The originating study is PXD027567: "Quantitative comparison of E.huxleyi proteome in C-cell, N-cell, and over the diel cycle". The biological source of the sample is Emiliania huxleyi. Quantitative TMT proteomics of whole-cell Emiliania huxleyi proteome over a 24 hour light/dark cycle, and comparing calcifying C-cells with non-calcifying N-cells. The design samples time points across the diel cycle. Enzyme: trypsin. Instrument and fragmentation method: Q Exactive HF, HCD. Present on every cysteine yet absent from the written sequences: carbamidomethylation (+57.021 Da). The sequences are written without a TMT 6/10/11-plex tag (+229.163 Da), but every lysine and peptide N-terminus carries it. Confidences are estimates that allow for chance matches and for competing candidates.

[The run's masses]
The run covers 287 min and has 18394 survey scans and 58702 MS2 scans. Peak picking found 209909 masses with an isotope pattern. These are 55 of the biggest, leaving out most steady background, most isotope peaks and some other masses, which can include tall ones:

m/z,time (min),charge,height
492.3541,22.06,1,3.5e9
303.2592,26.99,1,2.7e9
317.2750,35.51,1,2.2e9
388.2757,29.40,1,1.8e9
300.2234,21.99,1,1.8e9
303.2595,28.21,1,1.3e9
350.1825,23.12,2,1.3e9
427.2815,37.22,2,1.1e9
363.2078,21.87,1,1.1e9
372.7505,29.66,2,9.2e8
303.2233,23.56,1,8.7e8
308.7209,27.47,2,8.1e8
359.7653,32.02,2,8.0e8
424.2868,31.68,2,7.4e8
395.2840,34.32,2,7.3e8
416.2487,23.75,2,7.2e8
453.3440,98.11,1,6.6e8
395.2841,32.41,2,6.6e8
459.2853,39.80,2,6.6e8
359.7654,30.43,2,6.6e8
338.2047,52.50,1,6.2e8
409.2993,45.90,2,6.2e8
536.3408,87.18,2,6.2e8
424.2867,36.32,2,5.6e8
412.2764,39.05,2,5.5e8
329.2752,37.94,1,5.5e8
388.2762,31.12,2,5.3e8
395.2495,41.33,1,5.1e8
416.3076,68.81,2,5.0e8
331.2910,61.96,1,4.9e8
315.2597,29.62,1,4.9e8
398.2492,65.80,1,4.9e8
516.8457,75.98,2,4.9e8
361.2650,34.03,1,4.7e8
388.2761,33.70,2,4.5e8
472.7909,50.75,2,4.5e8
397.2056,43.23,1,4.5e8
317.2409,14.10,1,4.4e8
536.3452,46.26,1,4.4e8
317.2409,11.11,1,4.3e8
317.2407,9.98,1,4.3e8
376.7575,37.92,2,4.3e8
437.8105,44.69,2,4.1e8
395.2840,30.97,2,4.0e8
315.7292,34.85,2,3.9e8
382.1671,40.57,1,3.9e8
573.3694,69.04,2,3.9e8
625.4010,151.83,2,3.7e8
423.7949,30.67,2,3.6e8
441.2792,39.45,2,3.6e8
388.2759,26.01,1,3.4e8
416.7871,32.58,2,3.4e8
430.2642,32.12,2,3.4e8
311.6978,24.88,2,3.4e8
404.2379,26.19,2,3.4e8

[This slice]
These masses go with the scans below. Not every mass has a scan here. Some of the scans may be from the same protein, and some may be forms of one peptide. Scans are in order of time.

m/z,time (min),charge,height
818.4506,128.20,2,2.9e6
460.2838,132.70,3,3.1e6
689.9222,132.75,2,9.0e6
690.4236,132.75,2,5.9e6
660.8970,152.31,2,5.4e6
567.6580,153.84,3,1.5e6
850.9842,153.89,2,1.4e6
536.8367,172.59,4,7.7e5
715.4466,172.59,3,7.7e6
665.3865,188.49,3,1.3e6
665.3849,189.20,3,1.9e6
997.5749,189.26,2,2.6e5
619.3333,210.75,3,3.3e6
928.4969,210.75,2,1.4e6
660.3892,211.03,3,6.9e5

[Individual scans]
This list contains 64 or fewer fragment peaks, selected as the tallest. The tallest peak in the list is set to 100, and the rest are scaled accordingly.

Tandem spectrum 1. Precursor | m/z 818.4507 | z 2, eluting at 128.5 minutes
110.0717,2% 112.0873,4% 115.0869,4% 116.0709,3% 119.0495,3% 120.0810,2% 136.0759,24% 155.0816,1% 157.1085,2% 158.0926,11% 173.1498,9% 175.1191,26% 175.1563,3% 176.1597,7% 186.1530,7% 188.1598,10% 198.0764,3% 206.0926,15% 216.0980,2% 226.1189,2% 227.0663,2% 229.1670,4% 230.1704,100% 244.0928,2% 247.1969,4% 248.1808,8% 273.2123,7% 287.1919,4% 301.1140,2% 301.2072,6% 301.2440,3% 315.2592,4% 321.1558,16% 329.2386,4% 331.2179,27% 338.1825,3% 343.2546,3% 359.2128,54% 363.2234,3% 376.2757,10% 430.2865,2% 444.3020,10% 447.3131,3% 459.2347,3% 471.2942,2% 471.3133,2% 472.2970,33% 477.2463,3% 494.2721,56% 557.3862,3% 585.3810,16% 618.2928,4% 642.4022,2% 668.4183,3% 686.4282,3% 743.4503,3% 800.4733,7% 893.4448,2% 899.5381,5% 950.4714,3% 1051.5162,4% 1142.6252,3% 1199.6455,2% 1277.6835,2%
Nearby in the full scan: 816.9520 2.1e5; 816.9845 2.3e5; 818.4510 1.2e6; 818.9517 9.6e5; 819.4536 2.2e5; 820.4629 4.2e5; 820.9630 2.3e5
Putative peptide: ELLTGGVQDGVYR
Posterior probability: 99%
Protein: Acetyl-CoA carboxylase (EHUX00137_LOCUS14817, A0A7S3S6L0)
Matched peaks:
imm. R-NH3	112.0873
imm. Y	136.0759
y1-H2O	157.1085
y1-NH3	158.0926
y1	175.1191
int(TGG)	216.0980
intact tag	230.1704
int(QD)	244.0928
int(QDG)	301.1140
y2-NH3	321.1558
a1	331.2179
y2	338.1825
b1	359.2128
a2	444.3020
b2	472.2970
y4-NH3	477.2463
y4	494.2721
a3	557.3862
b3	585.3810
b4-H2O	668.4183
b4	686.4282
b5	743.4503
b6	800.4733
y8	893.4448
b7	899.5381
y9	950.4714
y10	1051.5162
b9	1142.6252
b10	1199.6455
y12	1277.6835

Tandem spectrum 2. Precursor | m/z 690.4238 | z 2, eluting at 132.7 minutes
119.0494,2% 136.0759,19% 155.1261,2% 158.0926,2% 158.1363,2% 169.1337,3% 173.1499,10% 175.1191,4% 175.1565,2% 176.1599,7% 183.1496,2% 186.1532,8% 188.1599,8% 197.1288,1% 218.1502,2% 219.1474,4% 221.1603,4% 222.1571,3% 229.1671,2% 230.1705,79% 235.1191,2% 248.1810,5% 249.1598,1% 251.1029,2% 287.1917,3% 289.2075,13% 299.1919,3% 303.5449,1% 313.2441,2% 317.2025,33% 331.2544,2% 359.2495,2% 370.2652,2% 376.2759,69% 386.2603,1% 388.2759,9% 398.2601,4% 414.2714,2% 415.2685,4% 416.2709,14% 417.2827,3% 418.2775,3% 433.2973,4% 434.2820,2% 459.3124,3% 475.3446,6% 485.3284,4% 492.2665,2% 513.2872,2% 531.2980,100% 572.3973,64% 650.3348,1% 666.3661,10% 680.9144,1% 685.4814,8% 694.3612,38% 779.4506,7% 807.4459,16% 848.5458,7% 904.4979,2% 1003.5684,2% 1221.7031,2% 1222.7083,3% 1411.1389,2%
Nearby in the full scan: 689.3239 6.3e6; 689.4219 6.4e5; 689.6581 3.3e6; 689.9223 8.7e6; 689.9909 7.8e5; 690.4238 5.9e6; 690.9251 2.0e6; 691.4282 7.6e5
Putative peptide: SVDYLPVK selected as M+1
Posterior probability: 99%
Protein: Acetyl-CoA carboxylase (EHUX00137_LOCUS14817, A0A7S3S6L0)
Matched peaks:
imm. Y	136.0759
int(PV-CO)	169.1337
int(PV)	197.1288
intact tag	230.1705
a1	289.2075
b1	317.2025
y1-NH3	359.2495
y1	376.2759
a2	388.2759
b2-H2O	398.2601
b2	416.2709
y2	475.3446
b3-H2O	513.2872
b3	531.2980
y3	572.3973
a4	666.3661
p-H2O(2+)	680.9144
y4	685.4814
b4	694.3612
a5	779.4506
b5	807.4459
y5	848.5458
b6	904.4979
b7	1003.5684

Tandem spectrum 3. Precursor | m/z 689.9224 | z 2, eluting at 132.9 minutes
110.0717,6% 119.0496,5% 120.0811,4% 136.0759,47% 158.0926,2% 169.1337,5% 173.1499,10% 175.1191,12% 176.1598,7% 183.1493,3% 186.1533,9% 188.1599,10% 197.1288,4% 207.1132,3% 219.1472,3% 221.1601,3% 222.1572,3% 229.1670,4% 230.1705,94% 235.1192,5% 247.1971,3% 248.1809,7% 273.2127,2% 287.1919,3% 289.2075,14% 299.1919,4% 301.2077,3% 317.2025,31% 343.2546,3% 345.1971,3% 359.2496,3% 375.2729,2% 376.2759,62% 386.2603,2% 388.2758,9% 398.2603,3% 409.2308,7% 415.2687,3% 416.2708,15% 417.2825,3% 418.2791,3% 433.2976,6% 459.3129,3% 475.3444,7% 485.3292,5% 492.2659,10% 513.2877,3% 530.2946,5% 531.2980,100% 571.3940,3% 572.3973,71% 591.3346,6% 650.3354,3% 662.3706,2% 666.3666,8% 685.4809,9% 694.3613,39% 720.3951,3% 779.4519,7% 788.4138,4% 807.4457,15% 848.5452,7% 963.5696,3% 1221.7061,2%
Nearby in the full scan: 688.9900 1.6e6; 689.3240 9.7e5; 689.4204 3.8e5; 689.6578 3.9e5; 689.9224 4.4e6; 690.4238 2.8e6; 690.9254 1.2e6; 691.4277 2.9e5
Putative peptide: SVDYLPVK
Posterior probability: 99%
Protein: Acetyl-CoA carboxylase (EHUX00137_LOCUS14817, A0A7S3S6L0)
Matched peaks:
imm. Y	136.0759
int(PV-CO)	169.1337
int(PV)	197.1288
intact tag	230.1705
a1	289.2075
b1	317.2025
y1-NH3	359.2496
y1	376.2759
a2	388.2758
b2-H2O	398.2603
b2	416.2708
y2	475.3444
b3-H2O	513.2877
b3	531.2980
y3	572.3973
a4	666.3666
y4	685.4809
b4	694.3613
a5	779.4519
b5	807.4457
y5	848.5452
y6	963.5696

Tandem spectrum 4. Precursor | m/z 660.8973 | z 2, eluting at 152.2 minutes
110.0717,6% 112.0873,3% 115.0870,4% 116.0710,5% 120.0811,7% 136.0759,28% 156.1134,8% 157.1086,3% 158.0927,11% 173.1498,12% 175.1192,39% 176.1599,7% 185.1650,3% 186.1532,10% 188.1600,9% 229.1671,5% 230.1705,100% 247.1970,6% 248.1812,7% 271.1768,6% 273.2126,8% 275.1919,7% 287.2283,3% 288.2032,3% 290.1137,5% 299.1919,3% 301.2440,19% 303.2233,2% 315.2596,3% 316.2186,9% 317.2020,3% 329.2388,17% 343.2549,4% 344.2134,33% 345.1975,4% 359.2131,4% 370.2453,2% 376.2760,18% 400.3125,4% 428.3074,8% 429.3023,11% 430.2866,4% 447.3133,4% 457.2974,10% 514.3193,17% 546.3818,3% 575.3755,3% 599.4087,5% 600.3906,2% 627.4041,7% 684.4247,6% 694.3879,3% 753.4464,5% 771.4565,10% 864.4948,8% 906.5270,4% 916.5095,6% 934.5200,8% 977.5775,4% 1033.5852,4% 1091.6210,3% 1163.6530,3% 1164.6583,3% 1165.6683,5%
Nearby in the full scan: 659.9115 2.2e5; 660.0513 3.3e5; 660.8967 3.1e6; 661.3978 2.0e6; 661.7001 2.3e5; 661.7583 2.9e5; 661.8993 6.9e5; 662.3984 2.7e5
Putative peptide: NIGIGSYVLR
Posterior probability: 99%
Protein: Acetyl-CoA carboxylase (EHUX00137_LOCUS14817, A0A7S3S6L0)
Matched peaks:
imm. R-NH3	112.0873
imm. Y	136.0759
y1-H2O	157.1086
y1-NH3	158.0927
y1	175.1192
intact tag	230.1705
y2-NH3	271.1768
y2	288.2032
a1	316.2186
b1	344.2134
y3-NH3	370.2453
a2	429.3023
b2	457.2974
b3	514.3193
a4	599.4087
b4	627.4041
b5	684.4247
y6	694.3879
b6-H2O	753.4464
b6	771.4565
y8	864.4948
a7	906.5270
b7-H2O	916.5095
b7	934.5200
y9	977.5775
b8	1033.5852

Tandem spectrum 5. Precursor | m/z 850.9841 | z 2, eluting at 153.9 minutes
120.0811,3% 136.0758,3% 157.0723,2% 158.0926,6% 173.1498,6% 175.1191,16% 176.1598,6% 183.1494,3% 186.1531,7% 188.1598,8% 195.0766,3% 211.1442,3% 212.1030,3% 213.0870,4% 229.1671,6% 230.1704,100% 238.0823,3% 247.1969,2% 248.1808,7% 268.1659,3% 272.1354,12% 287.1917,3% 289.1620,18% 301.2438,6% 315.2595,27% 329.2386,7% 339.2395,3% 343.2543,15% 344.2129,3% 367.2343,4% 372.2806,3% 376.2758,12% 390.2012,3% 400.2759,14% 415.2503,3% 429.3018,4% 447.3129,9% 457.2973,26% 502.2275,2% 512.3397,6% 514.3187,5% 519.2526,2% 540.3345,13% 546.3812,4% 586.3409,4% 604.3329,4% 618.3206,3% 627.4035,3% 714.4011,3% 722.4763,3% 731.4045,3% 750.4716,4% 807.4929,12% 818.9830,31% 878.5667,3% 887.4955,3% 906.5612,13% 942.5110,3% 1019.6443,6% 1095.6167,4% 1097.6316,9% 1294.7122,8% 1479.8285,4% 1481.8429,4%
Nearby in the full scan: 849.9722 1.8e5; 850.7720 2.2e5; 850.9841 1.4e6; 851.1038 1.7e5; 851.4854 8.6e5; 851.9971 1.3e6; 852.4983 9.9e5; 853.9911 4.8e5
Putative peptide: IGGM(ox)PLGVIVTENR
Posterior probability: 99%
Protein: Acetyl-CoA carboxylase (EHUX00137_LOCUS14817, A0A7S3S6L0)
Matched peaks:
y1-NH3	158.0926
y1	175.1191
intact tag	230.1704
int(PLG)	268.1659
y2-NH3	272.1354
y2	289.1620
a1	315.2595
b1	343.2543
int(PLGV)	367.2343
a2	372.2806
b2	400.2759
a3	429.3018
b3	457.2973
y4-NH3	502.2275
y4	519.2526
b4-CH4SO	540.3345
b4	604.3329
y5	618.3206
y6	731.4045
b6-CH4SO	750.4716
b7-CH4SO	807.4929
p-CH4SO(2+)	818.9830
y8	887.4955
b8-CH4SO	906.5612
b9-CH4SO	1019.6443
y10	1097.6316
y13-CH4SO	1294.7122

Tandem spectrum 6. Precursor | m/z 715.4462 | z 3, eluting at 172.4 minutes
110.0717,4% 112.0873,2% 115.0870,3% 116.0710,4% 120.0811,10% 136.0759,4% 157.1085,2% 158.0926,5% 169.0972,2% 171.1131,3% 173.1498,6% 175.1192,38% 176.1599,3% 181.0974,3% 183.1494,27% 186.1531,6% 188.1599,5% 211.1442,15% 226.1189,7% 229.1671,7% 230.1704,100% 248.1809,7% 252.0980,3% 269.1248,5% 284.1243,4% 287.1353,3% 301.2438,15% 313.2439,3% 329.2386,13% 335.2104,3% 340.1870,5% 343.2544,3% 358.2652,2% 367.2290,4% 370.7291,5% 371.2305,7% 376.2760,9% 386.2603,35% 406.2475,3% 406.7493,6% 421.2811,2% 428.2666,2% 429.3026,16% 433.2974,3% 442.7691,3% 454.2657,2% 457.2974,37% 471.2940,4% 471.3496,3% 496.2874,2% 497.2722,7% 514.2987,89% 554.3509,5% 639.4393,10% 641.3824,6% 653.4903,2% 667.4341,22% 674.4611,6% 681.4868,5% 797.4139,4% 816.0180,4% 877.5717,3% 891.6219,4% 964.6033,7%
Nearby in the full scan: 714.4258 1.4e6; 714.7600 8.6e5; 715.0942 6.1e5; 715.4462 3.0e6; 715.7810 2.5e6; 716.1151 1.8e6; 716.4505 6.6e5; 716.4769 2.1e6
Putative peptide: VGAPLPIIKPADPIER
Posterior probability: 99%
Protein: Acetyl-CoA carboxylase (EHUX00137_LOCUS14817, A0A7S3S6L0)
Matched peaks:
imm. R-NH3	112.0873
y1-H2O	157.1085
y1-NH3	158.0926
int(AP)	169.0972
y1	175.1192
int(PL-CO)	183.1494
int(PL)	211.1442
int(GAP)	226.1189
intact tag	230.1704
int(PAD)	284.1243
y2-NH3	287.1353
a1	301.2438
b1	329.2386
int(PIE)	340.1870
a2	358.2652
b2	386.2603
int(PLPI)	421.2811
a3	429.3026
b3	457.2974
int(IK)	471.3496
y4-H2O	496.2874
y4-NH3	497.2722
y4	514.2987
b4	554.3509
a5	639.4393
int(KPAD)	641.3824
b5	667.4341
b9(2+)	674.4611
int(PIIK)	681.4868
y7	797.4139
b12(2+)	816.0180
b7	877.5717
int(PLPIIK)	891.6219

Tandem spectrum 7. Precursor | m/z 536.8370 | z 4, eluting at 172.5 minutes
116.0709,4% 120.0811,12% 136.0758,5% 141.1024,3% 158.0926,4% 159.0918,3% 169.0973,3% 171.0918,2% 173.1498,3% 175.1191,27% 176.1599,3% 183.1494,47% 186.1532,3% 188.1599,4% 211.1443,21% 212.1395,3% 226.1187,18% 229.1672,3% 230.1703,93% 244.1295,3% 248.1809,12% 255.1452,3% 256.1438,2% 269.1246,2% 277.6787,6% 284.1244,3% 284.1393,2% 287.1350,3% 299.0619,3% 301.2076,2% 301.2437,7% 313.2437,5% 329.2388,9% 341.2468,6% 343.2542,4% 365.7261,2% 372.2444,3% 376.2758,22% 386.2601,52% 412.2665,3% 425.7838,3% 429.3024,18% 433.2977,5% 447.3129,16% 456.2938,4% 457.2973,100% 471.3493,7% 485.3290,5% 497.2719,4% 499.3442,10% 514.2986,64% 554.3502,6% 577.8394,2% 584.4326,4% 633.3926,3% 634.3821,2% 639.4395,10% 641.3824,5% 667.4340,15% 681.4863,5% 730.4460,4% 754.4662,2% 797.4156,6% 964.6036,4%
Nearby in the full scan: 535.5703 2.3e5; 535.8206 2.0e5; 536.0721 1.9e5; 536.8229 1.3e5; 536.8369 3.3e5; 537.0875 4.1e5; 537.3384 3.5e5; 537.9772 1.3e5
Same neutral mass as scan 6, in a different charge state and at about the same time. Shared peaks include scan 6's b1, b2, b3, b4, b5, y1, y4 and y7.
Putative peptide: VGAPLPIIKPADPIER
Posterior probability: 99%
Protein: Acetyl-CoA carboxylase (EHUX00137_LOCUS14817, A0A7S3S6L0)
Matched peaks:
int(AP-CO)	141.1024
y1-NH3	158.0926
int(AP)	169.0973
y1	175.1191
int(PL-CO)	183.1494
int(PL)	211.1443
int(GAP)	226.1187
intact tag	230.1703
int(PAD)	284.1244
y2-NH3	287.1350
a1	301.2437
b1	329.2388
b2	386.2601
a3	429.3024
b3	457.2973
int(IK)	471.3493
y4-NH3	497.2719
y4	514.2986
b4	554.3502
y8(2+)	577.8394
int(IIK)	584.4326
y9(2+)	634.3821
a5	639.4395
int(KPAD)	641.3824
b5	667.4340
int(PIIK)	681.4863
y11-H2O(2+)	730.4460
y7	797.4156

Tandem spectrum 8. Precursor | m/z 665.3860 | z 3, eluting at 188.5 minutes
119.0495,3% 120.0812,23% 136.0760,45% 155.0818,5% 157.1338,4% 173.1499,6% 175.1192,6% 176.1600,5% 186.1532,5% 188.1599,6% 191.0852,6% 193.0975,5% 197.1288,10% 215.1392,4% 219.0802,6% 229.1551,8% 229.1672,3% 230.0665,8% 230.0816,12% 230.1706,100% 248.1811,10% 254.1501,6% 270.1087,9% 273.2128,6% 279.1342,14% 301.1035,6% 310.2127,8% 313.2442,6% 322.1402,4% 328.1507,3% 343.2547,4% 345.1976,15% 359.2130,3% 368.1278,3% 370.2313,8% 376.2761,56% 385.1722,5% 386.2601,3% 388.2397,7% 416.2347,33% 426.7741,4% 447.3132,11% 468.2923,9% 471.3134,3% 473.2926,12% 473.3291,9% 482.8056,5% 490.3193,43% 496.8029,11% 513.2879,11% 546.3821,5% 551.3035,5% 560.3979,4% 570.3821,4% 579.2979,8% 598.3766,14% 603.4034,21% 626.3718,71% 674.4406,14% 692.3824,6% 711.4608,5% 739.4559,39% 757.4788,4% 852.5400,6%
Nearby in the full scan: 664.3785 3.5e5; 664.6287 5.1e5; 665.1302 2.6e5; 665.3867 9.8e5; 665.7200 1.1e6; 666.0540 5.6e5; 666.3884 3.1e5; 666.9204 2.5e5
Putative peptide: DAPIILTGYM(ox)ALNK
Posterior probability: 99%
Protein: Acetyl-CoA carboxylase (EHUX00137_LOCUS14817, A0A7S3S6L0)
Matched peaks:
imm. Y	136.0760
int(M(ox)A-CO)	191.0852
int(LT-H2O)	197.1288
int(LT)	215.1392
int(M(ox)A)	219.0802
intact tag	230.1706
int(TGY)	322.1402
b1	345.1976
int(GYM(ox))	368.1278
y1	376.2761
a2	388.2397
b2	416.2347
y2-NH3	473.2926
y2	490.3193
b3	513.2879
a4	598.3766
y3	603.4034
b4	626.3718
y4	674.4406
a5	711.4608
b5	739.4559
y5-CH4SO	757.4788
b6	852.5400

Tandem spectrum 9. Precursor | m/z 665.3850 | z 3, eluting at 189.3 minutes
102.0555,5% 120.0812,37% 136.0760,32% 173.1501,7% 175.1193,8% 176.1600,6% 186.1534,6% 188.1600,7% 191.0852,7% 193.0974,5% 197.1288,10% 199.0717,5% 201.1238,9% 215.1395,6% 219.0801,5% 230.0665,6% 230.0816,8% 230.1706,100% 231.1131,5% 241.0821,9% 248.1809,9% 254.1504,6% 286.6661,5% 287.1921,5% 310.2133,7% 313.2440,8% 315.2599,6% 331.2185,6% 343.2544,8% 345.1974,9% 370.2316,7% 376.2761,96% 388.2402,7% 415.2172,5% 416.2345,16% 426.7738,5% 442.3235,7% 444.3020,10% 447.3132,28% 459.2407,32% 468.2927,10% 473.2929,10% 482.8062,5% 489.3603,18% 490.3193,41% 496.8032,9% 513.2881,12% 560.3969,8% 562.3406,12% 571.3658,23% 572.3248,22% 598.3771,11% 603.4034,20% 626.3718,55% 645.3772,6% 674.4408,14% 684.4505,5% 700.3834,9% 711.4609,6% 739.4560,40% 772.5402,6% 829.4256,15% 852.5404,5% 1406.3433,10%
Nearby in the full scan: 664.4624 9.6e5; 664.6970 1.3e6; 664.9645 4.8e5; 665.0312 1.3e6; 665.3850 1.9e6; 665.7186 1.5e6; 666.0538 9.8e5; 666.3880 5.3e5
Same precursor as scan 8. Shared peaks include that scan's b3, b4, b5, b6, y1, y2, y3 and y4.
Putative peptide: DAPIILTGYM(ox)ALNK
Posterior probability: 99%
Protein: Acetyl-CoA carboxylase (EHUX00137_LOCUS14817, A0A7S3S6L0)
Matched peaks:
imm. Y	136.0760
intact tag	230.1706
b1	345.1974
y1	376.2761
a2	388.2402
b2	416.2345
y2-NH3	473.2929
y2	490.3193
b3	513.2881
a4	598.3771
y3	603.4034
b4	626.3718
y4	674.4408
a5	711.4609
b5	739.4560
b6	852.5404
Likely also present: GGDIQELIDIM(ox)DAK, 3+, precursor 664.70. Ions: y2 447.3132, b3 459.2407, y3 562.3406, b4 572.3248, b5 700.3834, b6 829.4256

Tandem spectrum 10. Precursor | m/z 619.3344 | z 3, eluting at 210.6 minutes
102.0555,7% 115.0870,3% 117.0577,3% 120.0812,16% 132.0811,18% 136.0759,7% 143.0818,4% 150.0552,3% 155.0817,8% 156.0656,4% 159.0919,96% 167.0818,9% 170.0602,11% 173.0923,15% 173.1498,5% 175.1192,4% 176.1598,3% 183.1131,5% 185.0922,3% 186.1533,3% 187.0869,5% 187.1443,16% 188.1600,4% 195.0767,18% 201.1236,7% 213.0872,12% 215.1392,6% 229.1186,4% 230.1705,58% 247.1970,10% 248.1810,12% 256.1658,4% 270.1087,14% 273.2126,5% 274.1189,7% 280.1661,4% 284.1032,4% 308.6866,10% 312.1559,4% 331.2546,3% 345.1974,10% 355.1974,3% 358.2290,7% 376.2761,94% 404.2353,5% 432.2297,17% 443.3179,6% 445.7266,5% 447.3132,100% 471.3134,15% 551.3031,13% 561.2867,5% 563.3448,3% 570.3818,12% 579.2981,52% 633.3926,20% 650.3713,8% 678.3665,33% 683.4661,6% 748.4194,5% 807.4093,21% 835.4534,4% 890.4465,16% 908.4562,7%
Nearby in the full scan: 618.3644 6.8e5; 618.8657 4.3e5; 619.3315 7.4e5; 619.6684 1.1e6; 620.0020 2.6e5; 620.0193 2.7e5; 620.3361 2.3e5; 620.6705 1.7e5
Putative peptide: DSFVETLSDWAK
Posterior probability: 99%
Protein: Acetyl-CoA carboxylase (EHUX00137_LOCUS14817, A0A7S3S6L0)
Matched peaks:
imm. E	102.0555
imm. F	120.0812
imm. W	159.0919
int(LS-H2O)	183.1131
int(TL-CO)	187.1443
int(LS)	201.1236
int(TL)	215.1392
int(VE)	229.1186
intact tag	230.1705
y3-NH3(2+)	308.6866
b1	345.1974
y1	376.2761
a2	404.2353
b2	432.2297
y2	447.3132
a3	551.3031
b3-H2O	561.2867
b3	579.2981
y3	633.3926
a4	650.3713
b4	678.3665
y4	748.4194
b5	807.4093
y5	835.4534
b6-H2O	890.4465
b6	908.4562

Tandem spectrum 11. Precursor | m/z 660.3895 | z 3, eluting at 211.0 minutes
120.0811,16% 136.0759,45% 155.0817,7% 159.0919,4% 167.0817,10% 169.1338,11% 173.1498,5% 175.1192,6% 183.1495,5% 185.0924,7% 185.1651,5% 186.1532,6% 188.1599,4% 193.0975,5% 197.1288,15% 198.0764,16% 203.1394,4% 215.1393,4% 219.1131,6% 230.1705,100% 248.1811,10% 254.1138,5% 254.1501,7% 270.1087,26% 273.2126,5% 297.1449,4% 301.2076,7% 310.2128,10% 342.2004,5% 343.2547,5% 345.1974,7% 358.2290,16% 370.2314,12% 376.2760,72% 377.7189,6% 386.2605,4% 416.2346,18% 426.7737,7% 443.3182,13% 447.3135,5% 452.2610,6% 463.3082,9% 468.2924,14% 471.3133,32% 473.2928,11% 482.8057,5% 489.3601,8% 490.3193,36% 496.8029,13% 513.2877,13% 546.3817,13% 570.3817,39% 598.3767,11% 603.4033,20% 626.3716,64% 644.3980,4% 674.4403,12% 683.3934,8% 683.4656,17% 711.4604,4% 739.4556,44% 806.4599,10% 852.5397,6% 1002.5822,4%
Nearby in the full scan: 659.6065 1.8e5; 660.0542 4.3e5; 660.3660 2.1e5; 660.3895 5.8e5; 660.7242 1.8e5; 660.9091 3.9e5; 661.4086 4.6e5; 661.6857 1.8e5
Putative peptide: DAPIILTGYMALNK selected as M+1
Posterior probability: 99%
Protein: Acetyl-CoA carboxylase (EHUX00137_LOCUS14817, A0A7S3S6L0)
Matched peaks:
imm. Y	136.0759
intact tag	230.1705
b1	345.1974
y1	376.2760
b2	416.2346
y2-NH3	473.2928
y2	490.3193
b3	513.2877
a4	598.3767
y3	603.4033
b4	626.3716
y4	674.4403
a5	711.4604
b5	739.4556
b6	852.5397

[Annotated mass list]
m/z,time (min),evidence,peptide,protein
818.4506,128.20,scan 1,ELLTGGVQDGVYR,Acetyl-CoA carboxylase (A0A7S3S6L0)
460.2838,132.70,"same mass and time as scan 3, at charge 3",SVDYLPVK,Acetyl-CoA carboxylase (A0A7S3S6L0)
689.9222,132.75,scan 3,SVDYLPVK,Acetyl-CoA carboxylase (A0A7S3S6L0)
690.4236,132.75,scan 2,SVDYLPVK selected as M+1,Acetyl-CoA carboxylase (A0A7S3S6L0)
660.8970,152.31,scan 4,NIGIGSYVLR,Acetyl-CoA carboxylase (A0A7S3S6L0)
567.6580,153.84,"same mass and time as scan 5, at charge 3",IGGM(ox)PLGVIVTENR,Acetyl-CoA carboxylase (A0A7S3S6L0)
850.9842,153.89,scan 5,IGGM(ox)PLGVIVTENR,Acetyl-CoA carboxylase (A0A7S3S6L0)
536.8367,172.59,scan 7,VGAPLPIIKPADPIER,Acetyl-CoA carboxylase (A0A7S3S6L0)
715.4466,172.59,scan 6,VGAPLPIIKPADPIER,Acetyl-CoA carboxylase (A0A7S3S6L0)
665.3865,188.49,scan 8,DAPIILTGYM(ox)ALNK,Acetyl-CoA carboxylase (A0A7S3S6L0)
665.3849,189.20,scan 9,DAPIILTGYM(ox)ALNK,Acetyl-CoA carboxylase (A0A7S3S6L0)
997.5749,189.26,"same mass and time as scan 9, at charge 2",DAPIILTGYM(ox)ALNK,Acetyl-CoA carboxylase (A0A7S3S6L0)
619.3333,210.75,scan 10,DSFVETLSDWAK,Acetyl-CoA carboxylase (A0A7S3S6L0)
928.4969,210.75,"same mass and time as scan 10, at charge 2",DSFVETLSDWAK,Acetyl-CoA carboxylase (A0A7S3S6L0)
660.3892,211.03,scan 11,DAPIILTGYMALNK selected as M+1,Acetyl-CoA carboxylase (A0A7S3S6L0)

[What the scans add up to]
- Scans 1, 2, 3, 4, 5, 6, 7, 8, 9, 10 and 11: 7 peptides of Acetyl-CoA carboxylase (EHUX00137_LOCUS14817, A0A7S3S6L0). These scans cover residues 1725-1734, 1744-1757, 1807-1830, 1838-1850, 1857-1868 and 1877-1890 of its 2165 residues.